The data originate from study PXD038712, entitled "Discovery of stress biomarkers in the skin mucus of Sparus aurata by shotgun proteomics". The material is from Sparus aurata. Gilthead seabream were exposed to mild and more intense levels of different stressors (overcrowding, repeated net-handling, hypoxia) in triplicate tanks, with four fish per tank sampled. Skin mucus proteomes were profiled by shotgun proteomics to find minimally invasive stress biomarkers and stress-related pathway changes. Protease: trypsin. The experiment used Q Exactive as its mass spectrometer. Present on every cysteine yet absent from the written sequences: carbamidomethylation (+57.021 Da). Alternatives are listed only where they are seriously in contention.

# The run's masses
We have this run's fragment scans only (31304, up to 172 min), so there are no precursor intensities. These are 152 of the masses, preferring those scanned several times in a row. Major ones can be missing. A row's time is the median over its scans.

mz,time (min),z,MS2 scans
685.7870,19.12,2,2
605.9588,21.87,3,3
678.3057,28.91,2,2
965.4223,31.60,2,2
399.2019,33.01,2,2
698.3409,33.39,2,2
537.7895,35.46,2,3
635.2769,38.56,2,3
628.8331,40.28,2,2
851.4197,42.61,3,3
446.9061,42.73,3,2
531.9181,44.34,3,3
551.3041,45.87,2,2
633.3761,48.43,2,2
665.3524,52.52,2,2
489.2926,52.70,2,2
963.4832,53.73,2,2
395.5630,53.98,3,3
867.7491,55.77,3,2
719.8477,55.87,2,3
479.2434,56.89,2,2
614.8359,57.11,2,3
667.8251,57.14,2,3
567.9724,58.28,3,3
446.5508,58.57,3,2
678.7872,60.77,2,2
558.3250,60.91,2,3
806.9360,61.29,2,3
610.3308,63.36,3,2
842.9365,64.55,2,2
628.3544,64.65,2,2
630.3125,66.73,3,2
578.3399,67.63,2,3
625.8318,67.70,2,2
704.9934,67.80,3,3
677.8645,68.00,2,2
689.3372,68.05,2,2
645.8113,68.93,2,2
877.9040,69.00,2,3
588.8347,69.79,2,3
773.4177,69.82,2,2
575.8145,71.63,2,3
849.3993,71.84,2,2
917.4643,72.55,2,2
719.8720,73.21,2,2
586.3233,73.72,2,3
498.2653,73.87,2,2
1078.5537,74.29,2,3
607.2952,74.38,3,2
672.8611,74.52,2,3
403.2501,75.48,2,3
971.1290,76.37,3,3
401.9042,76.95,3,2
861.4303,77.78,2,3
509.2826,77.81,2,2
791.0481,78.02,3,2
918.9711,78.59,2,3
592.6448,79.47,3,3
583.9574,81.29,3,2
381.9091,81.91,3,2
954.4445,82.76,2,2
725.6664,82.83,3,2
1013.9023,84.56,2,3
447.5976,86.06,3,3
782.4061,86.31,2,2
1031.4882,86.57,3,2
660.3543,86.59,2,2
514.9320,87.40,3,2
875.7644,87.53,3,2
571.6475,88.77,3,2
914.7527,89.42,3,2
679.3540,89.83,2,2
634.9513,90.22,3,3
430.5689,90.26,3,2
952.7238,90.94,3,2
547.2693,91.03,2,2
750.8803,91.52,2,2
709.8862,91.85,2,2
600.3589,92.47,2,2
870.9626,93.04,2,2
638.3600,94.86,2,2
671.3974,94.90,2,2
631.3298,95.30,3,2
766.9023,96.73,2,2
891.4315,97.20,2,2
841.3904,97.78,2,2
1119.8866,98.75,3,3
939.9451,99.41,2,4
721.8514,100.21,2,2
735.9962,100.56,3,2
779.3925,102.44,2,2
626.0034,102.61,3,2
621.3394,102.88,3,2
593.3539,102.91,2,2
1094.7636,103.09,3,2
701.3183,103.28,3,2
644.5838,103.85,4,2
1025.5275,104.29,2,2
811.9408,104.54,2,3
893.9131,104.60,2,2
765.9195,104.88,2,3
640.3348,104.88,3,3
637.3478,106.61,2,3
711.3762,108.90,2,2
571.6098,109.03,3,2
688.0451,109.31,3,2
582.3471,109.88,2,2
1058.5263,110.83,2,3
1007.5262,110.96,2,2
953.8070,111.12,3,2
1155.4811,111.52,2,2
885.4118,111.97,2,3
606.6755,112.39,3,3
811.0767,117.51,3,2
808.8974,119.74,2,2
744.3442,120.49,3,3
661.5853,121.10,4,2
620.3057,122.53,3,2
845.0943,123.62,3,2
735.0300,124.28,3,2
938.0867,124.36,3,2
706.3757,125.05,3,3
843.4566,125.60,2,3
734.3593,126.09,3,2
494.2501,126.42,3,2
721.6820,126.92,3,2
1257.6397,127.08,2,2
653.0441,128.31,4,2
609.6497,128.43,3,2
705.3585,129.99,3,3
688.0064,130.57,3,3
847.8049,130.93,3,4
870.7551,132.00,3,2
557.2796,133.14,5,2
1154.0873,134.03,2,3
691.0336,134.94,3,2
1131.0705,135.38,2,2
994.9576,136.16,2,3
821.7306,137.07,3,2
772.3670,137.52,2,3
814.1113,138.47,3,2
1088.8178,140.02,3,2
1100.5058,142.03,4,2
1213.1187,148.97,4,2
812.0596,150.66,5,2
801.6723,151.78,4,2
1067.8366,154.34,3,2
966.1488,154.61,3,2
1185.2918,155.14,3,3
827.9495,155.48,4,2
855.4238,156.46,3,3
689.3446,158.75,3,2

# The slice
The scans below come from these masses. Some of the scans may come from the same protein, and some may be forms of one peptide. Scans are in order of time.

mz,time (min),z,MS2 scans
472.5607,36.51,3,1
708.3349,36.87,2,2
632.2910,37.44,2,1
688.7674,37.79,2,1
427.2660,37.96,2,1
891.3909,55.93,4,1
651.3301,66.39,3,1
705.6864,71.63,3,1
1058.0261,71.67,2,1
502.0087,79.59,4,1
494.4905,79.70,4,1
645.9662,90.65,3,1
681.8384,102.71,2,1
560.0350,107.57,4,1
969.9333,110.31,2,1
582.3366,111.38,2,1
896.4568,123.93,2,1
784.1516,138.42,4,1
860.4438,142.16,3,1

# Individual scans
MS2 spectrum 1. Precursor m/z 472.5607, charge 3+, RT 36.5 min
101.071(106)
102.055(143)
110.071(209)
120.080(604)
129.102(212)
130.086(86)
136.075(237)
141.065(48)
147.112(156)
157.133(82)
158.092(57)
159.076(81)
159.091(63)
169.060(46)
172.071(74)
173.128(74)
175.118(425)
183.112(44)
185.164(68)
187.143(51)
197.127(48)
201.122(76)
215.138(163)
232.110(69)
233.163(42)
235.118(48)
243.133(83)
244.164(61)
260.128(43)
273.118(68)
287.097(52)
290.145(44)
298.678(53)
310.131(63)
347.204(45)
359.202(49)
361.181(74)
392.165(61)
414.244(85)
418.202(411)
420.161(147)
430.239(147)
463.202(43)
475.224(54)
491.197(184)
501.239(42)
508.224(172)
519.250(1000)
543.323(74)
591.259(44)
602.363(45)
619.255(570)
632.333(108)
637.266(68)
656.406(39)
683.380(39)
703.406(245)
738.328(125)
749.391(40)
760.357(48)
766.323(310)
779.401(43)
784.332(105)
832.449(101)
Leading candidate: EGGGHAQFITGADR
Confidence: 99%
Ions assigned:
101.071(106) (immonium Q)
102.055(143) (a1)
110.071(209) (immonium H)
120.080(604) (immonium F)
129.102(212) (?)
130.086(86) (?)
136.075(237) (?)
141.065(48) (?)
147.112(156) (?)
157.133(82) (?)
158.092(57) (y1-NH3)
159.076(81) (a2)
159.091(63) (?)
169.060(46) (b2-H2O)
172.071(74) (internal GGG)
173.128(74) (?)
175.118(425) (y1)
183.112(44) (?)
185.164(68) (?)
187.143(51) (internal IT-CO)
197.127(48) (internal IT-H2O)
201.122(76) (?)
215.138(163) (internal IT)
232.110(69) (?)
233.163(42) (?)
235.118(48) (?)
243.133(83) (?)
244.164(61) (?)
260.128(43) (y5++)
273.118(68) (y2-NH3)
287.097(52) (?)
290.145(44) (y2)
298.678(53) (?)
310.131(63) (b7-H2O++)
347.204(45) (?)
359.202(49) (?)
361.181(74) (y3)
392.165(61) (?)
414.244(85) (?)
418.202(411) (y4)
420.161(147) (b5-H2O)
430.239(147) (?)
463.202(43) (?)
475.224(54) (?)
491.197(184) (b6-H2O)
501.239(42) (y5-H2O)
508.224(172) (?)
519.250(1000) (y5)
543.323(74) (?)
591.259(44) (?)
602.363(45) (?)
619.255(570) (b7-H2O)
632.333(108) (y6)
637.266(68) (b7)
656.406(39) (?)
683.380(39) (?)
703.406(245) (?)
738.328(125) (?)
749.391(40) (?)
760.357(48) (?)
766.323(310) (b8-H2O)
779.401(43) (y7)
784.332(105) (b8)
832.449(101) (?)

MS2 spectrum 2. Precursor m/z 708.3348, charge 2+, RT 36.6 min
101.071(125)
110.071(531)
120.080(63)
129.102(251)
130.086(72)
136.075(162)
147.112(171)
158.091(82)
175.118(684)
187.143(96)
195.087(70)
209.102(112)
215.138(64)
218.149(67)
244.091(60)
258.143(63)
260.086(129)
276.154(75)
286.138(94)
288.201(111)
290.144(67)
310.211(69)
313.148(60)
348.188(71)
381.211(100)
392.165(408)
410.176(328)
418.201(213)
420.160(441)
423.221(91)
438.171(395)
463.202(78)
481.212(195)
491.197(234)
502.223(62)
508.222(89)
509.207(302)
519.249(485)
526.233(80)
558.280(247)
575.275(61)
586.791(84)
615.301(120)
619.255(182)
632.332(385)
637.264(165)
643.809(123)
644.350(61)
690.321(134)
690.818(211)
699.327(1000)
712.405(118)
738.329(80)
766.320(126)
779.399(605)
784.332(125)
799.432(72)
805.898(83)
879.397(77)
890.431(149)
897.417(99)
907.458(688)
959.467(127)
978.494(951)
The same neutral mass as scan 1, in a different charge state and at about the same time. Shared peaks include scan 1's b7, b8, y1, y2, y4, y5, y6 and y7.
Leading candidate: EGGGHAQFITGADR
Confidence: 99%
Ions assigned:
101.071(125) (immonium Q)
110.071(531) (immonium H)
120.080(63) (immonium F)
129.102(251) (?)
130.086(72) (?)
136.075(162) (?)
147.112(171) (?)
158.091(82) (y1-NH3)
175.118(684) (y1)
187.143(96) (internal IT-CO)
195.087(70) (internal GH)
209.102(112) (internal HA)
215.138(64) (internal IT)
218.149(67) (?)
244.091(60) (b3)
258.143(63) (?)
260.086(129) (?)
276.154(75) (?)
286.138(94) (?)
288.201(111) (?)
290.144(67) (y2)
310.211(69) (?)
313.148(60) (?)
348.188(71) (?)
381.211(100) (?)
392.165(408) (?)
410.176(328) (a5)
418.201(213) (y4)
420.160(441) (b5-H2O)
423.221(91) (?)
438.171(395) (b5)
463.202(78) (?)
481.212(195) (a6)
491.197(234) (b6-H2O)
502.223(62) (y5-NH3)
508.222(89) (?)
509.207(302) (b6)
519.249(485) (y5)
526.233(80) (?)
558.280(247) (y10++)
575.275(61) (?)
586.791(84) (y11++)
615.301(120) (y12++)
619.255(182) (b7-H2O)
632.332(385) (y6)
637.264(165) (b7)
643.809(123) (y13++)
644.350(61) (?)
690.321(134) (?)
690.818(211) (?)
699.327(1000) (p-H2O++)
712.405(118) (?)
738.329(80) (?)
766.320(126) (b8-H2O)
779.399(605) (y7)
784.332(125) (b8)
799.432(72) (?)
805.898(83) (?)
879.397(77) (b9-H2O)
890.431(149) (y8-NH3)
897.417(99) (b9)
907.458(688) (y8)
959.467(127) (?)
978.494(951) (y9)

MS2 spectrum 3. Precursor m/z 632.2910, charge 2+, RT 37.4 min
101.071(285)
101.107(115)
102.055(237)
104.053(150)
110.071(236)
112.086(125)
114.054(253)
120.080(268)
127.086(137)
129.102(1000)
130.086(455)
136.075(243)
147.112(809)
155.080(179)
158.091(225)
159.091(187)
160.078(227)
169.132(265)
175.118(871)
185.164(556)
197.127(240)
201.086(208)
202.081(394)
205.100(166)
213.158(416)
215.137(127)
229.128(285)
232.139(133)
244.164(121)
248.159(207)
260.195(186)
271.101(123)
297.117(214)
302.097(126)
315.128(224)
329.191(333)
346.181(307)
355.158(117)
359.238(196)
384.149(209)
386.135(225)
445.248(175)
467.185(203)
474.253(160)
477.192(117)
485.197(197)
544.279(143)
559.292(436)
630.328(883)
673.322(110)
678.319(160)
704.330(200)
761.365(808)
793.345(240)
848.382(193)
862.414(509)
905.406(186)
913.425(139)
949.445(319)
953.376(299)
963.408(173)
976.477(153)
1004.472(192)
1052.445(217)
Leading candidate: [+42.0106]-ASNSTMANVNGR
Confidence: 99%
Ions assigned:
101.071(285) (?)
101.107(115) (?)
102.055(237) (?)
104.053(150) (immonium M)
110.071(236) (?)
112.086(125) (immonium R-NH3)
114.054(253) (b1)
120.080(268) (?)
127.086(137) (?)
129.102(1000) (?)
130.086(455) (?)
136.075(243) (?)
147.112(809) (?)
155.080(179) (?)
158.091(225) (y1-NH3)
159.091(187) (?)
160.078(227) (?)
169.132(265) (?)
175.118(871) (y1)
185.164(556) (?)
197.127(240) (?)
201.086(208) (b2)
202.081(394) (?)
205.100(166) (?)
213.158(416) (?)
215.137(127) (?)
229.128(285) (?)
232.139(133) (y2)
244.164(121) (?)
248.159(207) (?)
260.195(186) (?)
271.101(123) (?)
297.117(214) (b3-H2O)
302.097(126) (?)
315.128(224) (b3)
329.191(333) (?)
346.181(307) (y3)
355.158(117) (?)
359.238(196) (?)
384.149(209) (b4-H2O)
386.135(225) (?)
445.248(175) (y4)
467.185(203) (?)
474.253(160) (?)
477.192(117) (?)
485.197(197) (b5-H2O)
544.279(143) (?)
559.292(436) (y5)
630.328(883) (y6)
673.322(110) (?)
678.319(160) (?)
704.330(200) (?)
761.365(808) (y7)
793.345(240) (?)
848.382(193) (?)
862.414(509) (y8)
905.406(186) (?)
913.425(139) (?)
949.445(319) (y9)
953.376(299) (?)
963.408(173) (?)
976.477(153) (?)
1004.472(192) (?)
1052.445(217) (?)

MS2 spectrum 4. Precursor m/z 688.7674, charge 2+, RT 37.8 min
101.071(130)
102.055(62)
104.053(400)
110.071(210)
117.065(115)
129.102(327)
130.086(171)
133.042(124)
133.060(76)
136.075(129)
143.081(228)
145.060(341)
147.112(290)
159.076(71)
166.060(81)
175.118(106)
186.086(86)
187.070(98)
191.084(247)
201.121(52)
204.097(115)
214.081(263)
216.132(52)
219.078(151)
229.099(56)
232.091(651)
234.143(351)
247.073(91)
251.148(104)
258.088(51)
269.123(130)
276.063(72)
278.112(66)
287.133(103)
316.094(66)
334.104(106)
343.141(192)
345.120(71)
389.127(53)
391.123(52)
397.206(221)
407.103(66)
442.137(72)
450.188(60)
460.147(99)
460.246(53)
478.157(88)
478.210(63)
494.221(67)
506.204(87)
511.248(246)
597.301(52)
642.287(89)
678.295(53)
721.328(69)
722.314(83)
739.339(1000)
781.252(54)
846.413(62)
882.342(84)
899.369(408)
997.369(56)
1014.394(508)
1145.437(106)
Leading candidate: SGSMDCPMNYSK
Confidence: 99%
Ions assigned:
101.071(130) (?)
102.055(62) (?)
104.053(400) (immonium M)
110.071(210) (?)
117.065(115) (a2)
129.102(327) (y1-H2O)
130.086(171) (y1-NH3)
133.042(124) (immonium C(cam))
133.060(76) (?)
136.075(129) (immonium Y)
143.081(228) (?)
145.060(341) (b2)
147.112(290) (y1)
159.076(71) (?)
166.060(81) (?)
175.118(106) (?)
186.086(86) (?)
187.070(98) (?)
191.084(247) (internal SM-CO)
201.121(52) (?)
204.097(115) (a3)
214.081(263) (b3-H2O)
216.132(52) (y2-H2O)
219.078(151) (internal SM)
229.099(56) (internal PM)
232.091(651) (b3)
234.143(351) (y2)
247.073(91) (internal MD)
251.148(104) (?)
258.088(51) (internal CP)
269.123(130) (?)
276.063(72) (internal DC)
278.112(66) (internal NY)
287.133(103) (?)
316.094(66) (internal SMD-H2O)
334.104(106) (internal SMD)
343.141(192) (internal PMN)
345.120(71) (b4-H2O)
389.127(53) (internal CPM)
391.123(52) (internal GSMD)
397.206(221) (y3)
407.103(66) (internal MDC)
442.137(72) (?)
450.188(60) (y7++)
460.147(99) (b5-H2O)
460.246(53) (?)
478.157(88) (b5)
478.210(63) (?)
494.221(67) (y4-NH3)
506.204(87) (internal PMNY)
511.248(246) (y4)
597.301(52) (?)
642.287(89) (y5)
678.295(53) (?)
721.328(69) (y6-H2O)
722.314(83) (y6-NH3)
739.339(1000) (y6)
781.252(54) (?)
846.413(62) (?)
882.342(84) (y7-NH3)
899.369(408) (y7)
997.369(56) (y8-NH3)
1014.394(508) (y8)
1145.437(106) (y9)

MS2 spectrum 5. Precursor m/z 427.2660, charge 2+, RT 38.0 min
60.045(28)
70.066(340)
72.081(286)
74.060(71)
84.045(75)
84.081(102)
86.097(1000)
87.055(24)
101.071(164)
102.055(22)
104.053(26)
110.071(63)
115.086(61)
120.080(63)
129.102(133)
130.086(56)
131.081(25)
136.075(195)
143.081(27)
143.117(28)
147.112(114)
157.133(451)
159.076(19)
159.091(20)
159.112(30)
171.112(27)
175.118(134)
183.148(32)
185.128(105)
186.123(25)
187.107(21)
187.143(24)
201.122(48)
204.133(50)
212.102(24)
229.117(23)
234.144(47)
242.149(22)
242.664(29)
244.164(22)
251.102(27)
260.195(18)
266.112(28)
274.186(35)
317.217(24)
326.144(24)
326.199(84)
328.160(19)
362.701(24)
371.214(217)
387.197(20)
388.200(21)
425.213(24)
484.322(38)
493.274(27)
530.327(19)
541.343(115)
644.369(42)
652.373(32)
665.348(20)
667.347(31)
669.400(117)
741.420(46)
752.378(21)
Leading candidate: AIQGPLVR
Confidence: 99%
Ions assigned:
60.045(28) (?)
70.066(340) (immonium P)
72.081(286) (immonium V)
74.060(71) (?)
84.045(75) (immonium Q-NH3)
84.081(102) (?)
86.097(1000) (immonium L/I)
87.055(24) (?)
101.071(164) (immonium Q)
102.055(22) (?)
104.053(26) (?)
110.071(63) (?)
115.086(61) (?)
120.080(63) (?)
129.102(133) (?)
130.086(56) (?)
131.081(25) (?)
136.075(195) (?)
143.081(27) (?)
143.117(28) (?)
147.112(114) (?)
157.133(451) (a2)
159.076(19) (?)
159.091(20) (?)
159.112(30) (?)
171.112(27) (?)
175.118(134) (y1)
183.148(32) (?)
185.128(105) (b2)
186.123(25) (?)
187.107(21) (?)
187.143(24) (?)
201.122(48) (?)
204.133(50) (?)
212.102(24) (?)
229.117(23) (?)
234.144(47) (?)
242.149(22) (internal IQ)
242.664(29) (y4++)
244.164(22) (?)
251.102(27) (?)
260.195(18) (?)
266.112(28) (?)
274.186(35) (y2)
317.217(24) (?)
326.144(24) (?)
326.199(84) (?)
328.160(19) (?)
362.701(24) (?)
371.214(217) (?)
387.197(20) (?)
388.200(21) (?)
425.213(24) (?)
484.322(38) (y4)
493.274(27) (?)
530.327(19) (?)
541.343(115) (y5)
644.369(42) (?)
652.373(32) (y6-NH3)
665.348(20) (?)
667.347(31) (?)
669.400(117) (y6)
741.420(46) (?)
752.378(21) (?)

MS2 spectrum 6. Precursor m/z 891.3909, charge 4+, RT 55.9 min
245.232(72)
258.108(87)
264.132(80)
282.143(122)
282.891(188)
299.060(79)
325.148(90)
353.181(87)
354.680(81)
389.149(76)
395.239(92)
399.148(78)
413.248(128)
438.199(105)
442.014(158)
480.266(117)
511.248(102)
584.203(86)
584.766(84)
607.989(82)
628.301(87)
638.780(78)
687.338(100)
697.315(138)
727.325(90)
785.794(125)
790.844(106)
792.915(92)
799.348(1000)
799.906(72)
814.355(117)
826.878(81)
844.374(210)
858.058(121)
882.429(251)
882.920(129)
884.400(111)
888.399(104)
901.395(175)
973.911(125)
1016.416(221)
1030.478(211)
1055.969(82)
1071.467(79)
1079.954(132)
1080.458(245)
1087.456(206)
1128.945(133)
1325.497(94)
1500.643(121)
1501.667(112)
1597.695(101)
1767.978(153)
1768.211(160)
Leading candidate: no peptide assigned

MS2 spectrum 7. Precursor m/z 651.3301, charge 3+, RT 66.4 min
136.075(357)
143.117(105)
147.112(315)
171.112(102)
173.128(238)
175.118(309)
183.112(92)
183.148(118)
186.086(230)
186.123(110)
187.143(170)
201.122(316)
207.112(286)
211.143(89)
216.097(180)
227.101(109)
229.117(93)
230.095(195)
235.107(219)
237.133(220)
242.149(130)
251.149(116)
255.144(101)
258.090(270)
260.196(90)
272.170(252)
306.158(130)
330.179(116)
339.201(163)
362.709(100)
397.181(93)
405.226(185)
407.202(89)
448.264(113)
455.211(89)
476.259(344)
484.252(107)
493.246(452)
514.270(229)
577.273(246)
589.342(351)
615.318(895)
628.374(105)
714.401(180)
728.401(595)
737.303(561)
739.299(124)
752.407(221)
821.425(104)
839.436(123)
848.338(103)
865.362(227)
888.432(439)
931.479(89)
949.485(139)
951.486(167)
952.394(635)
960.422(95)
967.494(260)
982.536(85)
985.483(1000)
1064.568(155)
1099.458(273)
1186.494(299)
Leading candidate: PLQHIYSQPCITNQPR
Confidence: 99%
Ions assigned:
136.075(357) (immonium Y)
143.117(105) (?)
147.112(315) (?)
171.112(102) (?)
173.128(238) (?)
175.118(309) (y1)
183.112(92) (?)
183.148(118) (a2)
186.086(230) (?)
186.123(110) (?)
187.143(170) (?)
201.122(316) (?)
207.112(286) (?)
211.143(89) (b2)
216.097(180) (internal SQ)
227.101(109) (?)
229.117(93) (?)
230.095(195) (internal PC-CO)
235.107(219) (?)
237.133(220) (?)
242.149(130) (internal LQ)
251.149(116) (internal HI)
255.144(101) (y2-NH3)
258.090(270) (internal PC)
260.196(90) (?)
272.170(252) (y2)
306.158(130) (?)
330.179(116) (?)
339.201(163) (b3)
362.709(100) (?)
397.181(93) (?)
405.226(185) (?)
407.202(89) (?)
448.264(113) (a4)
455.211(89) (?)
476.259(344) (b4)
484.252(107) (b8++)
493.246(452) (y8++)
514.270(229) (y4)
577.273(246) (?)
589.342(351) (b5)
615.318(895) (y5)
628.374(105) (?)
714.401(180) (?)
728.401(595) (y6)
737.303(561) (?)
739.299(124) (?)
752.407(221) (b6)
821.425(104) (b7-H2O)
839.436(123) (b7)
848.338(103) (?)
865.362(227) (?)
888.432(439) (y7)
931.479(89) (?)
949.485(139) (b8-H2O)
951.486(167) (?)
952.394(635) (?)
960.422(95) (?)
967.494(260) (b8)
982.536(85) (?)
985.483(1000) (y8)
1064.568(155) (?)
1099.458(273) (?)
1186.494(299) (?)

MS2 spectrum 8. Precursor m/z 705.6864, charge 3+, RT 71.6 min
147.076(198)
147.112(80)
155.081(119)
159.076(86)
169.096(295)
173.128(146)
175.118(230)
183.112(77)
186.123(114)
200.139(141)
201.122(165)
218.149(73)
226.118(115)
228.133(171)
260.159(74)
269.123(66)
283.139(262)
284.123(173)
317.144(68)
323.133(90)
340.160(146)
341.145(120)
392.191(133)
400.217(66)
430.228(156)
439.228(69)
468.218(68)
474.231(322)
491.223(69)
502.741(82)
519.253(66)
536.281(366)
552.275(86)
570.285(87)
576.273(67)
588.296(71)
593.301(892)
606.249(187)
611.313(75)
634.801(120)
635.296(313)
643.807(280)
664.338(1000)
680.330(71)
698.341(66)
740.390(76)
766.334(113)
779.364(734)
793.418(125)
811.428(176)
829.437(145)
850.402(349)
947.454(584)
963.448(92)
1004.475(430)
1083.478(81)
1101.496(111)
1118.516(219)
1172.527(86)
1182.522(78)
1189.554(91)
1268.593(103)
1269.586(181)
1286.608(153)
Leading candidate: LSTGATGLGAPANGPADAGPYTR
Confidence: 99%
Ions assigned:
147.076(198) (?)
147.112(80) (?)
155.081(119) (internal GP)
159.076(86) (internal TG)
169.096(295) (internal AP)
173.128(146) (a2)
175.118(230) (y1)
183.112(77) (b2-H2O)
186.123(114) (?)
200.139(141) (?)
201.122(165) (b2)
218.149(73) (?)
226.118(115) (internal GAP)
228.133(171) (internal GLG)
260.159(74) (?)
269.123(66) (internal NGP)
283.139(262) (internal PAN)
284.123(173) (internal PAD)
317.144(68) (internal STGA)
323.133(90) (?)
340.160(146) (internal PANG)
341.145(120) (internal GPAD)
392.191(133) (?)
400.217(66) (?)
430.228(156) (b5)
439.228(69) (y3)
468.218(68) (?)
474.231(322) (y9++)
491.223(69) (?)
502.741(82) (y10++)
519.253(66) (y4-NH3)
536.281(366) (y4)
552.275(86) (?)
570.285(87) (b7-H2O)
576.273(67) (y5-NH3)
588.296(71) (b7)
593.301(892) (y5)
606.249(187) (?)
611.313(75) (?)
634.801(120) (y13-H2O++)
635.296(313) (y13-NH3++)
643.807(280) (y13++)
664.338(1000) (y6)
680.330(71) (?)
698.341(66) (?)
740.390(76) (b9-H2O)
766.334(113) (?)
779.364(734) (y7)
793.418(125) (?)
811.428(176) (b10-H2O)
829.437(145) (b10)
850.402(349) (y8)
947.454(584) (y9)
963.448(92) (?)
1004.475(430) (y10)
1083.478(81) (?)
1101.496(111) (y11-NH3)
1118.516(219) (y11)
1172.527(86) (y12-NH3)
1182.522(78) (?)
1189.554(91) (y12)
1268.593(103) (y13-H2O)
1269.586(181) (y13-NH3)
1286.608(153) (y13)

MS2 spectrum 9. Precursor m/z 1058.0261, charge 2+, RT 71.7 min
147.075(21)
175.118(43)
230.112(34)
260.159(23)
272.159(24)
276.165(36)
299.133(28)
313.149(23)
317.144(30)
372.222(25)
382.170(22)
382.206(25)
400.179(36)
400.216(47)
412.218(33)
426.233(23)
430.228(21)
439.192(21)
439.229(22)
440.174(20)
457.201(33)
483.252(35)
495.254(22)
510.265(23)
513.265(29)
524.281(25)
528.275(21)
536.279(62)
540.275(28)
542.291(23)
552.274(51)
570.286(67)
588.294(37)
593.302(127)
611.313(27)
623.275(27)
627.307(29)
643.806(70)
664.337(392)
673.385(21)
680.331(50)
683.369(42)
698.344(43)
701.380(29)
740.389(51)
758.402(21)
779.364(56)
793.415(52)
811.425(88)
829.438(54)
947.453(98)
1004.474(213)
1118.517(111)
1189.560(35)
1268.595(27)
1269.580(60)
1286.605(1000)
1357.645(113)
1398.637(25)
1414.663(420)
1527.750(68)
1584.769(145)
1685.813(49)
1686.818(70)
The same neutral mass as scan 8, in a different charge state and at about the same time. Shared peaks include scan 8's y6, y7, y9, y10, y11, y12, y13 and y13++.
Leading candidate: LSTGATGLGAPANGPADAGPYTR
Confidence: 99%
Ions assigned:
147.075(21) (?)
175.118(43) (y1)
230.112(34) (internal TGA)
260.159(23) (?)
272.159(24) (internal TGL)
276.165(36) (y2)
299.133(28) (?)
313.149(23) (?)
317.144(30) (internal STGA)
372.222(25) (?)
382.170(22) (?)
382.206(25) (?)
400.179(36) (?)
400.216(47) (?)
412.218(33) (b5-H2O)
426.233(23) (?)
430.228(21) (b5)
439.192(21) (?)
439.229(22) (y3)
440.174(20) (?)
457.201(33) (?)
483.252(35) (?)
495.254(22) (?)
510.265(23) (?)
513.265(29) (b6-H2O)
524.281(25) (?)
528.275(21) (?)
536.279(62) (y4)
540.275(28) (?)
542.291(23) (?)
552.274(51) (?)
570.286(67) (b7-H2O)
588.294(37) (b7)
593.302(127) (y5)
611.313(27) (?)
623.275(27) (?)
627.307(29) (?)
643.806(70) (y13++)
664.337(392) (y6)
673.385(21) (a8)
680.331(50) (?)
683.369(42) (b8-H2O)
698.344(43) (?)
701.380(29) (b8)
740.389(51) (b9-H2O)
758.402(21) (b9)
779.364(56) (y7)
793.415(52) (?)
811.425(88) (b10-H2O)
829.438(54) (b10)
947.453(98) (y9)
1004.474(213) (y10)
1118.517(111) (y11)
1189.560(35) (y12)
1268.595(27) (y13-H2O)
1269.580(60) (y13-NH3)
1286.605(1000) (y13)
1357.645(113) (y14)
1398.637(25) (?)
1414.663(420) (y15)
1527.750(68) (y16)
1584.769(145) (y17)
1685.813(49) (y18)
1686.818(70) (y18 isotope)

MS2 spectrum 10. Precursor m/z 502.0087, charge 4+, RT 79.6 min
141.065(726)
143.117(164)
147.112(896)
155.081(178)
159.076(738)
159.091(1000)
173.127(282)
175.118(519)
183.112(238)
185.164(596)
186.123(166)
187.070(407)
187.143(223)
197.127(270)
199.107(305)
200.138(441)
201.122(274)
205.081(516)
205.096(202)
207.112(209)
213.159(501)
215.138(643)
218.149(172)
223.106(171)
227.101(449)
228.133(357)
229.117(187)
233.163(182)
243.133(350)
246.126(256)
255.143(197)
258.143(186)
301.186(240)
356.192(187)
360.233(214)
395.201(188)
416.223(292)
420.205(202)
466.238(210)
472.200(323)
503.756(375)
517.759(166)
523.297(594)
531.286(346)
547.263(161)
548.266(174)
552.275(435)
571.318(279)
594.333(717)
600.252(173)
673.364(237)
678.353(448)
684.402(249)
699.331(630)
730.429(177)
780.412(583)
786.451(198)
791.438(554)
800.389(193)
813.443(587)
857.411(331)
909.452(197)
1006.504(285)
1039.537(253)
Leading candidate: GETARLEIEPEWAYGRK
Confidence: 99%
Ions assigned:
141.065(726) (?)
143.117(164) (?)
147.112(896) (y1)
155.081(178) (?)
159.076(738) (a2)
159.091(1000) (immonium W)
173.127(282) (?)
175.118(519) (?)
183.112(238) (?)
185.164(596) (?)
186.123(166) (?)
187.070(407) (b2)
187.143(223) (?)
197.127(270) (?)
199.107(305) (?)
200.138(441) (?)
201.122(274) (?)
205.081(516) (?)
205.096(202) (?)
207.112(209) (?)
213.159(501) (?)
215.138(643) (?)
218.149(172) (?)
223.106(171) (?)
227.101(449) (?)
228.133(357) (?)
229.117(187) (?)
233.163(182) (?)
243.133(350) (?)
246.126(256) (?)
255.143(197) (?)
258.143(186) (?)
301.186(240) (?)
356.192(187) (?)
360.233(214) (y3)
395.201(188) (?)
416.223(292) (?)
420.205(202) (?)
466.238(210) (?)
472.200(323) (?)
503.756(375) (y8++)
517.759(166) (?)
523.297(594) (y4)
531.286(346) (?)
547.263(161) (?)
548.266(174) (?)
552.275(435) (?)
571.318(279) (?)
594.333(717) (y5)
600.252(173) (?)
673.364(237) (?)
678.353(448) (?)
684.402(249) (?)
699.331(630) (?)
730.429(177) (?)
780.412(583) (y6)
786.451(198) (?)
791.438(554) (?)
800.389(193) (?)
813.443(587) (?)
857.411(331) (?)
909.452(197) (y7)
1006.504(285) (y8)
1039.537(253) (?)

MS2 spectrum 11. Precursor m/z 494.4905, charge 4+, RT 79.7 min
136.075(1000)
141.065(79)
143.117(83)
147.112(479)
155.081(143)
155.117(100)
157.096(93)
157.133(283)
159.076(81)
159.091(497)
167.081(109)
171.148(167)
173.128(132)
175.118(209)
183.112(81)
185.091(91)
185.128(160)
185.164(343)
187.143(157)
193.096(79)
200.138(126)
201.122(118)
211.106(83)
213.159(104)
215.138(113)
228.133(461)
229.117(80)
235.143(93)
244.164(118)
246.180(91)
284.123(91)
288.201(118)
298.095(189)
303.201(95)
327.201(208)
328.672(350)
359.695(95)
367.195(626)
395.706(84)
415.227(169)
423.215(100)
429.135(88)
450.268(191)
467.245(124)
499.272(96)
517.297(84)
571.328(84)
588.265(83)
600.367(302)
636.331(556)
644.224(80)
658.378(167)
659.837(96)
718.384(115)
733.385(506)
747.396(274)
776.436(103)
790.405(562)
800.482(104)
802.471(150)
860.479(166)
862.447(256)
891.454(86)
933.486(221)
Leading candidate: LVCHMTNWAQYRPGGGK
Confidence: 90%
Ions assigned:
136.075(1000) (immonium Y)
141.065(79) (?)
143.117(83) (?)
147.112(479) (y1)
155.081(143) (?)
155.117(100) (?)
157.096(93) (?)
157.133(283) (?)
159.076(81) (?)
159.091(497) (immonium W)
167.081(109) (?)
171.148(167) (?)
173.128(132) (?)
175.118(209) (?)
183.112(81) (?)
185.091(91) (?)
185.128(160) (?)
185.164(343) (a2)
187.143(157) (?)
193.096(79) (?)
200.138(126) (?)
201.122(118) (?)
211.106(83) (?)
213.159(104) (b2)
215.138(113) (?)
228.133(461) (?)
229.117(80) (?)
235.143(93) (?)
244.164(118) (?)
246.180(91) (?)
284.123(91) (?)
288.201(118) (?)
298.095(189) (?)
303.201(95) (?)
327.201(208) (?)
328.672(350) (?)
359.695(95) (?)
367.195(626) (?)
395.706(84) (?)
415.227(169) (y5)
423.215(100) (y8-NH3++)
429.135(88) (internal CHM)
450.268(191) (?)
467.245(124) (y9++)
499.272(96) (?)
517.297(84) (?)
571.328(84) (y6)
588.265(83) (y15+++)
600.367(302) (?)
636.331(556) (?)
644.224(80) (?)
658.378(167) (?)
659.837(96) (?)
718.384(115) (?)
733.385(506) (?)
747.396(274) (?)
776.436(103) (?)
790.405(562) (?)
800.482(104) (?)
802.471(150) (?)
860.479(166) (?)
862.447(256) (y8)
891.454(86) (?)
933.486(221) (y9)

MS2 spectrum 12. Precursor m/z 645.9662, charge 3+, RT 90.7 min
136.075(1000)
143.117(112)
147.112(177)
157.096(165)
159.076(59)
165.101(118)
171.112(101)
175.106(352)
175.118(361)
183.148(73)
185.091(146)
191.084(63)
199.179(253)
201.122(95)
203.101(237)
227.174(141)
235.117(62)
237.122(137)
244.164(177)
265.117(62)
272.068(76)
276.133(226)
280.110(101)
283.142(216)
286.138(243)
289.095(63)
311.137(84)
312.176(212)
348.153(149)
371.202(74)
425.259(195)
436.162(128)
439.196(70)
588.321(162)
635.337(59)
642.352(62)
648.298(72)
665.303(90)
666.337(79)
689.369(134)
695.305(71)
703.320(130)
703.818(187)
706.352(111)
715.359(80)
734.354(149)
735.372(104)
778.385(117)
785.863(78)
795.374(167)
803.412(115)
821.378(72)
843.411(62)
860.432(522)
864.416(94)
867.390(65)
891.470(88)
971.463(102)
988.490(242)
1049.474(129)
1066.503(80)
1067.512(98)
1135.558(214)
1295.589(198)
Leading candidate: TTYFQCFQGNTYLHR
Confidence: 99%
Ions assigned:
136.075(1000) (immonium Y)
143.117(112) (?)
147.112(177) (?)
157.096(165) (?)
159.076(59) (?)
165.101(118) (?)
171.112(101) (?)
175.106(352) (a2)
175.118(361) (y1)
183.148(73) (?)
185.091(146) (b2-H2O)
191.084(63) (?)
199.179(253) (?)
201.122(95) (?)
203.101(237) (b2)
227.174(141) (?)
235.117(62) (?)
237.122(137) (internal TY-CO)
244.164(177) (?)
265.117(62) (internal TY)
272.068(76) (?)
276.133(226) (internal FQ)
280.110(101) (?)
283.142(216) (internal YF-CO)
286.138(243) (?)
289.095(63) (internal QC)
311.137(84) (internal YF)
312.176(212) (y2)
348.153(149) (b3-H2O)
371.202(74) (?)
425.259(195) (y3)
436.162(128) (internal FQC)
439.196(70) (internal YFQ)
588.321(162) (y4)
635.337(59) (?)
642.352(62) (?)
648.298(72) (y10++)
665.303(90) (?)
666.337(79) (?)
689.369(134) (y5)
695.305(71) (?)
703.320(130) (y11-H2O++)
703.818(187) (y11-NH3++)
706.352(111) (?)
715.359(80) (?)
734.354(149) (?)
735.372(104) (?)
778.385(117) (?)
785.863(78) (y12++)
795.374(167) (?)
803.412(115) (y6)
821.378(72) (?)
843.411(62) (y7-NH3)
860.432(522) (y7)
864.416(94) (?)
867.390(65) (y13++)
891.470(88) (?)
971.463(102) (y8-NH3)
988.490(242) (y8)
1049.474(129) (?)
1066.503(80) (?)
1067.512(98) (?)
1135.558(214) (y9)
1295.589(198) (y10)

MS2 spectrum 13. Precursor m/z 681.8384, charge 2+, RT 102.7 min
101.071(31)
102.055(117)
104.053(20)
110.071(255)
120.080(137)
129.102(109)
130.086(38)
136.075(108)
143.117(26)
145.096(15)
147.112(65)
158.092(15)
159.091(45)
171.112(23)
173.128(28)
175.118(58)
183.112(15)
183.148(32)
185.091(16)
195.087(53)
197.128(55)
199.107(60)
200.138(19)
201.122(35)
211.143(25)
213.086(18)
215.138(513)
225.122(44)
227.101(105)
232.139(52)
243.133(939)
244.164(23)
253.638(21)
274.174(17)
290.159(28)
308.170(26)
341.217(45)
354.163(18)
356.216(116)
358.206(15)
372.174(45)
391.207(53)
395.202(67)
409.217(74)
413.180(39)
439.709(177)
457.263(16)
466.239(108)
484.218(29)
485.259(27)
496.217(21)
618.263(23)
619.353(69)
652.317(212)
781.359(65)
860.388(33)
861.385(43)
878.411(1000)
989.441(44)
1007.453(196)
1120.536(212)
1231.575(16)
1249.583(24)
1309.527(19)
Leading candidate: LEIEPEWAYGR
Confidence: 99%
Ions assigned:
101.071(31) (?)
102.055(117) (immonium E)
104.053(20) (?)
110.071(255) (?)
120.080(137) (?)
129.102(109) (?)
130.086(38) (?)
136.075(108) (immonium Y)
143.117(26) (?)
145.096(15) (?)
147.112(65) (?)
158.092(15) (y1-NH3)
159.091(45) (immonium W)
171.112(23) (?)
173.128(28) (?)
175.118(58) (y1)
183.112(15) (?)
183.148(32) (?)
185.091(16) (?)
195.087(53) (?)
197.128(55) (?)
199.107(60) (internal EP-CO)
200.138(19) (?)
201.122(35) (?)
211.143(25) (?)
213.086(18) (?)
215.138(513) (a2)
225.122(44) (b2-H2O)
227.101(105) (internal EP)
232.139(52) (y2)
243.133(939) (b2)
244.164(23) (?)
253.638(21) (?)
274.174(17) (?)
290.159(28) (?)
308.170(26) (?)
341.217(45) (?)
354.163(18) (internal EIE-H2O)
356.216(116) (b3)
358.206(15) (?)
372.174(45) (internal EIE)
391.207(53) (?)
395.202(67) (y3)
409.217(74) (?)
413.180(39) (internal PEW)
439.709(177) (y7++)
457.263(16) (a4)
466.239(108) (y4)
484.218(29) (internal PEWA)
485.259(27) (b4)
496.217(21) (?)
618.263(23) (?)
619.353(69) (?)
652.317(212) (y5)
781.359(65) (y6)
860.388(33) (?)
861.385(43) (y7-NH3)
878.411(1000) (y7)
989.441(44) (y8-H2O)
1007.453(196) (y8)
1120.536(212) (y9)
1231.575(16) (y10-H2O)
1249.583(24) (y10)
1309.527(19) (?)

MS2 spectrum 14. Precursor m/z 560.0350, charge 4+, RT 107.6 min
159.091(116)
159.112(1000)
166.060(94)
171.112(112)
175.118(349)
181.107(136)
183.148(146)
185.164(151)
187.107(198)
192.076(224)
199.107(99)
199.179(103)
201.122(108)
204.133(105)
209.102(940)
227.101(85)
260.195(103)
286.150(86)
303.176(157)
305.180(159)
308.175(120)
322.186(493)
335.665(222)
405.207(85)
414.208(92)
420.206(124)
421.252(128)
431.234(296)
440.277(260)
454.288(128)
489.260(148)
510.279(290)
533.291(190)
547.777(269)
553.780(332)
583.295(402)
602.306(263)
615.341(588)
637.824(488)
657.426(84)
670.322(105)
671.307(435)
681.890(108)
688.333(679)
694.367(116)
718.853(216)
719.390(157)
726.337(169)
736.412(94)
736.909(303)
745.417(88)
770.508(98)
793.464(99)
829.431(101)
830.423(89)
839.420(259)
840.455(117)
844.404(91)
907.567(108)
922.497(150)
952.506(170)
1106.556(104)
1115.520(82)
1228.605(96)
Leading candidate: AHIVFNFHQAVDGIQEQQR
Confidence: 99%
Ions assigned:
159.091(116) (?)
159.112(1000) (?)
166.060(94) (?)
171.112(112) (internal AV)
175.118(349) (y1)
181.107(136) (a2)
183.148(146) (?)
185.164(151) (?)
187.107(198) (?)
192.076(224) (?)
199.107(99) (?)
199.179(103) (?)
201.122(108) (?)
204.133(105) (?)
209.102(940) (b2)
227.101(85) (?)
260.195(103) (?)
286.150(86) (y2-NH3)
303.176(157) (y2)
305.180(159) (?)
308.175(120) (?)
322.186(493) (b3)
335.665(222) (y5-H2O++)
405.207(85) (?)
414.208(92) (y3-NH3)
420.206(124) (?)
421.252(128) (b4)
431.234(296) (y3)
440.277(260) (?)
454.288(128) (?)
489.260(148) (?)
510.279(290) (?)
533.291(190) (?)
547.777(269) (b9++)
553.780(332) (?)
583.295(402) (b10++)
602.306(263) (?)
615.341(588) (?)
637.824(488) (?)
657.426(84) (?)
670.322(105) (y5-H2O)
671.307(435) (y5-NH3)
681.890(108) (?)
688.333(679) (y5)
694.367(116) (?)
718.853(216) (b13++)
719.390(157) (?)
726.337(169) (?)
736.412(94) (?)
736.909(303) (?)
745.417(88) (?)
770.508(98) (?)
793.464(99) (?)
829.431(101) (b7)
830.423(89) (b15-H2O++)
839.420(259) (b15++)
840.455(117) (?)
844.404(91) (?)
907.567(108) (?)
922.497(150) (?)
952.506(170) (?)
1106.556(104) (?)
1115.520(82) (?)
1228.605(96) (?)

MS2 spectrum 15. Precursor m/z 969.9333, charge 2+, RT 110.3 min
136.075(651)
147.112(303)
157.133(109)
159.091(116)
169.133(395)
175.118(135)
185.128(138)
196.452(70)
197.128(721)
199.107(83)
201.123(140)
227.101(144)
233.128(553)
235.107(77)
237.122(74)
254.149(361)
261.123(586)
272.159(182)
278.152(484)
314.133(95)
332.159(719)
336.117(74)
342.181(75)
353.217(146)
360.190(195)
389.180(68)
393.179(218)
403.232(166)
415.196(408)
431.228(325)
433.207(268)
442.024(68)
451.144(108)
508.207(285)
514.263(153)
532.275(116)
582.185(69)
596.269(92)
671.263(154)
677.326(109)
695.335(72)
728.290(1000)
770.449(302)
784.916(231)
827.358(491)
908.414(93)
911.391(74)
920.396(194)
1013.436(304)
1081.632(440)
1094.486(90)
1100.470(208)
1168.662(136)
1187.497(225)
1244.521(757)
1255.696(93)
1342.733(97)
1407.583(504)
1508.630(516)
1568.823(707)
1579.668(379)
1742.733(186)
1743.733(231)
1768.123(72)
Leading candidate: VPYATYGSSWVGYDDMK
Confidence: 99%
Ions assigned:
136.075(651) (immonium Y)
147.112(303) (y1)
157.133(109) (?)
159.091(116) (immonium W)
169.133(395) (a2)
175.118(135) (?)
185.128(138) (?)
196.452(70) (?)
197.128(721) (b2)
199.107(83) (?)
201.123(140) (?)
227.101(144) (?)
233.128(553) (?)
235.107(77) (internal YA)
237.122(74) (?)
254.149(361) (?)
261.123(586) (y2-NH3)
272.159(182) (?)
278.152(484) (y2)
314.133(95) (?)
332.159(719) (internal PYA)
336.117(74) (internal GYD)
342.181(75) (b3-H2O)
353.217(146) (?)
360.190(195) (b3)
389.180(68) (?)
393.179(218) (y3)
403.232(166) (a4)
415.196(408) (?)
431.228(325) (b4)
433.207(268) (internal PYAT)
442.024(68) (?)
451.144(108) (internal GYDD)
508.207(285) (y4)
514.263(153) (b5-H2O)
532.275(116) (b5)
582.185(69) (?)
596.269(92) (internal PYATY)
671.263(154) (y5)
677.326(109) (b6-H2O)
695.335(72) (b6)
728.290(1000) (y6)
770.449(302) (?)
784.916(231) (?)
827.358(491) (y7)
908.414(93) (b9-H2O)
911.391(74) (y16-H2O++)
920.396(194) (y16++)
1013.436(304) (y8)
1081.632(440) (?)
1094.486(90) (b10-H2O)
1100.470(208) (y9)
1168.662(136) (?)
1187.497(225) (y10)
1244.521(757) (y11)
1255.696(93) (?)
1342.733(97) (?)
1407.583(504) (y12)
1508.630(516) (y13)
1568.823(707) (?)
1579.668(379) (y14)
1742.733(186) (y15)
1743.733(231) (y15 isotope)
1768.123(72) (?)
Further peaks fit a co-eluting peptide: ALSVPESSSPLTPLQSGLR [z=2] - y1 175.118, b2 185.128, b3 272.159, y7 770.449, y10 1081.632, y11 1168.662, y12 1255.696, y13 1342.733, y15 1568.823

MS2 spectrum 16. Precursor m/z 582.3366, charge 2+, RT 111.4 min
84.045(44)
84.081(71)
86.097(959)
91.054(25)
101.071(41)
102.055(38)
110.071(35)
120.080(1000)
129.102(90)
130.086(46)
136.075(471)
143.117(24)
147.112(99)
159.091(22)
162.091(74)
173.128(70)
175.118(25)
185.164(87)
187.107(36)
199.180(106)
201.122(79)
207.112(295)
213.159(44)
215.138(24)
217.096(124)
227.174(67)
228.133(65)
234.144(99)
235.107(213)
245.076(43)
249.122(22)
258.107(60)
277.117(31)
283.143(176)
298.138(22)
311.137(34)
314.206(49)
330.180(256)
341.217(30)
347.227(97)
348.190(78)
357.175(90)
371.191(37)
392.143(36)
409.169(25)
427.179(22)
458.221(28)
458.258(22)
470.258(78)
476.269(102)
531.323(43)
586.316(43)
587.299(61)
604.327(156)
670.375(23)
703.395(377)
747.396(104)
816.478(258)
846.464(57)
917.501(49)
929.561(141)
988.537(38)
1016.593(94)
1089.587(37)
Leading candidate: FSLLVQELSK
Confidence: 99%
Ions assigned:
84.045(44) (immonium E-H2O)
84.081(71) (immonium K-NH3)
86.097(959) (immonium L/I)
91.054(25) (?)
101.071(41) (immonium Q)
102.055(38) (immonium E)
110.071(35) (?)
120.080(1000) (immonium F)
129.102(90) (y1-H2O)
130.086(46) (y1-NH3)
136.075(471) (?)
143.117(24) (?)
147.112(99) (y1)
159.091(22) (?)
162.091(74) (?)
173.128(70) (internal SL-CO)
175.118(25) (?)
185.164(87) (internal LV-CO)
187.107(36) (?)
199.180(106) (internal LL-CO)
201.122(79) (internal SL)
207.112(295) (a2)
213.159(44) (internal LV)
215.138(24) (?)
217.096(124) (b2-H2O)
227.174(67) (internal LL)
228.133(65) (internal VQ)
234.144(99) (y2)
235.107(213) (b2)
245.076(43) (?)
249.122(22) (?)
258.107(60) (internal QE)
277.117(31) (?)
283.143(176) (?)
298.138(22) (?)
311.137(34) (?)
314.206(49) (internal SLL)
330.180(256) (b3-H2O)
341.217(30) (internal LVQ)
347.227(97) (y3)
348.190(78) (b3)
357.175(90) (internal VQE)
371.191(37) (internal QEL)
392.143(36) (?)
409.169(25) (?)
427.179(22) (?)
458.221(28) (internal QELS)
458.258(22) (y4-H2O)
470.258(78) (internal LVQE)
476.269(102) (y4)
531.323(43) (?)
586.316(43) (y5-H2O)
587.299(61) (y5-NH3)
604.327(156) (y5)
670.375(23) (?)
703.395(377) (y6)
747.396(104) (?)
816.478(258) (y7)
846.464(57) (?)
917.501(49) (?)
929.561(141) (y8)
988.537(38) (?)
1016.593(94) (y9)
1089.587(37) (?)

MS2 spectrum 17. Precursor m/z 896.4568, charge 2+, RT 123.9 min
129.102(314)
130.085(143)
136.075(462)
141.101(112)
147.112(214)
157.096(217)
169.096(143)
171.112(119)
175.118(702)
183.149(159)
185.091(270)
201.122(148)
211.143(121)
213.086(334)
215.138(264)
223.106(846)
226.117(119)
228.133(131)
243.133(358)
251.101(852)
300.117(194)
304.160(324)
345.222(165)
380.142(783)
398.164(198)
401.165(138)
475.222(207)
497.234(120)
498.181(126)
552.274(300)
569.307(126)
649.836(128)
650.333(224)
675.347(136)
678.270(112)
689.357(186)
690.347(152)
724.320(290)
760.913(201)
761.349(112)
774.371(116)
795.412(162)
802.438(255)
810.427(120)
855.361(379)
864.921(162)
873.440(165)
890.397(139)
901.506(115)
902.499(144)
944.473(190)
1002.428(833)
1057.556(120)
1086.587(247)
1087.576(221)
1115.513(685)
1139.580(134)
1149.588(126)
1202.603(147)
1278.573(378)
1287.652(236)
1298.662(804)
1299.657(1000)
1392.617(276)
Leading candidate: LEYVTELAVQADDGLR
Confidence: 95%
Ions assigned:
129.102(314) (?)
130.085(143) (?)
136.075(462) (immonium Y)
141.101(112) (?)
147.112(214) (?)
157.096(217) (?)
169.096(143) (?)
171.112(119) (?)
175.118(702) (y1)
183.149(159) (?)
185.091(270) (?)
201.122(148) (?)
211.143(121) (?)
213.086(334) (?)
215.138(264) (a2)
223.106(846) (?)
226.117(119) (?)
228.133(131) (?)
243.133(358) (b2)
251.101(852) (?)
300.117(194) (?)
304.160(324) (?)
345.222(165) (y3)
380.142(783) (?)
398.164(198) (?)
401.165(138) (?)
475.222(207) (?)
497.234(120) (?)
498.181(126) (?)
552.274(300) (?)
569.307(126) (?)
649.836(128) (?)
650.333(224) (?)
675.347(136) (?)
678.270(112) (?)
689.357(186) (?)
690.347(152) (?)
724.320(290) (?)
760.913(201) (?)
761.349(112) (?)
774.371(116) (y7)
795.412(162) (?)
802.438(255) (?)
810.427(120) (?)
855.361(379) (?)
864.921(162) (?)
873.440(165) (y8)
890.397(139) (?)
901.506(115) (?)
902.499(144) (?)
944.473(190) (y9)
1002.428(833) (?)
1057.556(120) (y10)
1086.587(247) (?)
1087.576(221) (?)
1115.513(685) (?)
1139.580(134) (?)
1149.588(126) (?)
1202.603(147) (?)
1278.573(378) (?)
1287.652(236) (y12)
1298.662(804) (?)
1299.657(1000) (?)
1392.617(276) (?)

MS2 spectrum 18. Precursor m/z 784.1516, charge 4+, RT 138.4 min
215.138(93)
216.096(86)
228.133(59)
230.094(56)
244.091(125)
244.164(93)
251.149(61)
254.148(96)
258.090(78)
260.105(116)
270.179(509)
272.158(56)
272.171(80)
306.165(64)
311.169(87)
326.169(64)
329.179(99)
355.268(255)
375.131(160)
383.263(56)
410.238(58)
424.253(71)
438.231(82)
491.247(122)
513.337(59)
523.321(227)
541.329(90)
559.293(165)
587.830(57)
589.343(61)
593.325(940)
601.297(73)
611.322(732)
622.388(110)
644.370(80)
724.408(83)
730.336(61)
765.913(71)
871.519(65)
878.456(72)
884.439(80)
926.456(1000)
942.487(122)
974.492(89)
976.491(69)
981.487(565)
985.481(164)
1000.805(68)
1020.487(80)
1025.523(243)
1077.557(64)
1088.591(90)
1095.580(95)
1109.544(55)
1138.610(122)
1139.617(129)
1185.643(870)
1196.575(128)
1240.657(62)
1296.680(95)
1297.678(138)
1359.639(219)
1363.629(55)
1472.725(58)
Leading candidate: MGADLGGTEILKPLQHIYSQPCIPNQPR
Confidence: 90%
Ions assigned:
215.138(93) (?)
216.096(86) (internal GGT)
228.133(59) (internal LGG)
230.094(56) (?)
244.091(125) (internal GAD)
244.164(93) (?)
251.149(61) (?)
254.148(96) (?)
258.090(78) (?)
260.105(116) (b3)
270.179(509) (?)
272.158(56) (?)
272.171(80) (y2)
306.165(64) (y5++)
311.169(87) (?)
326.169(64) (?)
329.179(99) (internal LGGT)
355.268(255) (internal ILK)
375.131(160) (b4)
383.263(56) (?)
410.238(58) (?)
424.253(71) (?)
438.231(82) (?)
491.247(122) (y8++)
513.337(59) (?)
523.321(227) (?)
541.329(90) (?)
559.293(165) (?)
587.830(57) (?)
589.343(61) (internal PLQHI)
593.325(940) (?)
601.297(73) (?)
611.322(732) (y5)
622.388(110) (?)
644.370(80) (?)
724.408(83) (y6)
730.336(61) (?)
765.913(71) (?)
871.519(65) (?)
878.456(72) (?)
884.439(80) (y7)
926.456(1000) (?)
942.487(122) (?)
974.492(89) (y16++)
976.491(69) (?)
981.487(565) (y8)
985.481(164) (?)
1000.805(68) (?)
1020.487(80) (?)
1025.523(243) (?)
1077.557(64) (?)
1088.591(90) (?)
1095.580(95) (?)
1109.544(55) (y9)
1138.610(122) (?)
1139.617(129) (?)
1185.643(870) (?)
1196.575(128) (y10)
1240.657(62) (?)
1296.680(95) (?)
1297.678(138) (?)
1359.639(219) (y11)
1363.629(55) (?)
1472.725(58) (y12)

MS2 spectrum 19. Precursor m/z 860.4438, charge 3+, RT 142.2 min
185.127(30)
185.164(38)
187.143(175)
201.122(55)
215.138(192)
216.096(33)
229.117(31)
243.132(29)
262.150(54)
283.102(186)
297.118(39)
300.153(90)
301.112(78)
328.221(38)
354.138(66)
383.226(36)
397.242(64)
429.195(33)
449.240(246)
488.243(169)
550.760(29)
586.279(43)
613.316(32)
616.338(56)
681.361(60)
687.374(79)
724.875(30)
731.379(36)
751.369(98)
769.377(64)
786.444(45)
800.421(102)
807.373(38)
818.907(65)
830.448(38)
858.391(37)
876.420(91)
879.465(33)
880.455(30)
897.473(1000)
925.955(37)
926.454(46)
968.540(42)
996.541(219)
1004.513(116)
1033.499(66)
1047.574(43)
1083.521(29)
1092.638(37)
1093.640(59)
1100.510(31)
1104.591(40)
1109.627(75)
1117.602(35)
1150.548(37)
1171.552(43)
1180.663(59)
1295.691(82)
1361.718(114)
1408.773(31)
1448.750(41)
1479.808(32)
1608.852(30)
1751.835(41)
Leading candidate: TLLSVGGTVN[+0.9840]GMSPFISMVAKPESR
Confidence: 99%
Ions assigned:
185.127(30) (?)
185.164(38) (?)
187.143(175) (a2)
201.122(55) (?)
215.138(192) (b2)
216.096(33) (internal GGT)
229.117(31) (?)
243.132(29) (?)
262.150(54) (y2)
283.102(186) (?)
297.118(39) (?)
300.153(90) (?)
301.112(78) (?)
328.221(38) (b3)
354.138(66) (?)
383.226(36) (?)
397.242(64) (b4-H2O)
429.195(33) (?)
449.240(246) (?)
488.243(169) (y4)
550.760(29) (?)
586.279(43) (?)
613.316(32) (?)
616.338(56) (y5)
681.361(60) (y12++)
687.374(79) (y6)
724.875(30) (y13++)
731.379(36) (?)
751.369(98) (y22+++)
769.377(64) (?)
786.444(45) (y7)
800.421(102) (?)
807.373(38) (?)
818.907(65) (y15++)
830.448(38) (?)
858.391(37) (?)
876.420(91) (y16++)
879.465(33) (?)
880.455(30) (?)
897.473(1000) (?)
925.955(37) (y17++)
926.454(46) (y17++ isotope)
968.540(42) (?)
996.541(219) (?)
1004.513(116) (y9)
1033.499(66) (y20++)
1047.574(43) (?)
1083.521(29) (?)
1092.638(37) (?)
1093.640(59) (?)
1100.510(31) (?)
1104.591(40) (?)
1109.627(75) (?)
1117.602(35) (y10)
1150.548(37) (?)
1171.552(43) (?)
1180.663(59) (?)
1295.691(82) (?)
1361.718(114) (y12)
1408.773(31) (?)
1448.750(41) (y13)
1479.808(32) (?)
1608.852(30) (?)
1751.835(41) (y16)
Further peaks fit a co-eluting peptide: EGNANGTTLLEALDAIVPPSRPTDK [z=3] - b3 301.112, y7 800.421, b9 858.391, y8 897.473, y9 996.541, b11 1100.510, y10 1109.627, b12 1171.552, y11 1180.663, y12 1295.691, y13 1408.773, y14 1479.808, y15 1608.852

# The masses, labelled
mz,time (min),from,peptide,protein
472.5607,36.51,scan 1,EGGGHAQFITGADR,von Willebrand factor A domain containing 5A (A0A671W9F6)
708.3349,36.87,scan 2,EGGGHAQFITGADR,von Willebrand factor A domain containing 5A (A0A671W9F6)
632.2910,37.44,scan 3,[+42.0106]-ASNSTMANVNGR,adssl
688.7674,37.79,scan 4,SGSMDCPMNYSK,a variant or close relative of von Willebrand factor A domain containing 5A (A0A671W9F6)
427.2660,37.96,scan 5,AIQGPLVR,von Willebrand factor A domain containing 5A (A0A671W9F6)
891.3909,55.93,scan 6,unknown,-
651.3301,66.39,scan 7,PLQHIYSQPCITNQPR,a variant or close relative of von Willebrand factor A domain containing 5A (A0A671W9F6)
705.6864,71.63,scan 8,LSTGATGLGAPANGPADAGPYTR,chitinase (A0A671V8G3)
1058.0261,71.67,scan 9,LSTGATGLGAPANGPADAGPYTR,chitinase (A0A671V8G3)
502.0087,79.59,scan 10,GETARLEIEPEWAYGRK,FKBP3
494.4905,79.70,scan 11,LVCHMTNWAQYRPGGGK,chitinase (A0A671V8G3)
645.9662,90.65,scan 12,TTYFQCFQGNTYLHR,chitinase (A0A671V8G3)
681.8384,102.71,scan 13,LEIEPEWAYGR,FKBP3
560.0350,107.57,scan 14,AHIVFNFHQAVDGIQEQQR,adssl
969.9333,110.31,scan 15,VPYATYGSSWVGYDDMK,chitinase (A0A671V8G3)
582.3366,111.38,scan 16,FSLLVQELSK,chitinase (A0A671V8G3)
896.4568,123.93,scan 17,LEYVTELAVQADDGLR,von Willebrand factor A domain containing 5A (A0A671W9F6)
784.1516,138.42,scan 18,MGADLGGTEILKPLQHIYSQPCIPNQPR,von Willebrand factor A domain containing 5A (A0A671W9F6)
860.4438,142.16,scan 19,TLLSVGGTVN[+0.9840]GMSPFISMVAKPESR,chitinase (A0A671V8G3)

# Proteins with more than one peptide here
- Scans 1, 2, 4, 5, 7, 17 and 18: 6 peptides of von Willebrand factor A domain containing 5A (LOC115566844, A0A671W9F6) or of its close relatives.
- Scans 3 and 14: 2 peptides of Adenylosuccinate synthetase (adssl, A0A671TQW3). These scans cover residues 2-13 and 150-168 of its 473 residues.
- Scans 8, 9, 11, 12, 15, 16 and 19: 6 peptides of chitinase (LOC115583589, A0A671V8G3). These scans cover residues 22-38, 91-115, 154-163, 272-294, 321-337 and 422-436 of its 453 residues.
- Scans 10 and 13: 2 peptides of peptidylprolyl isomerase (FKBP3, A0A671YNT9). These scans cover residues 183-199 of its 222 residues.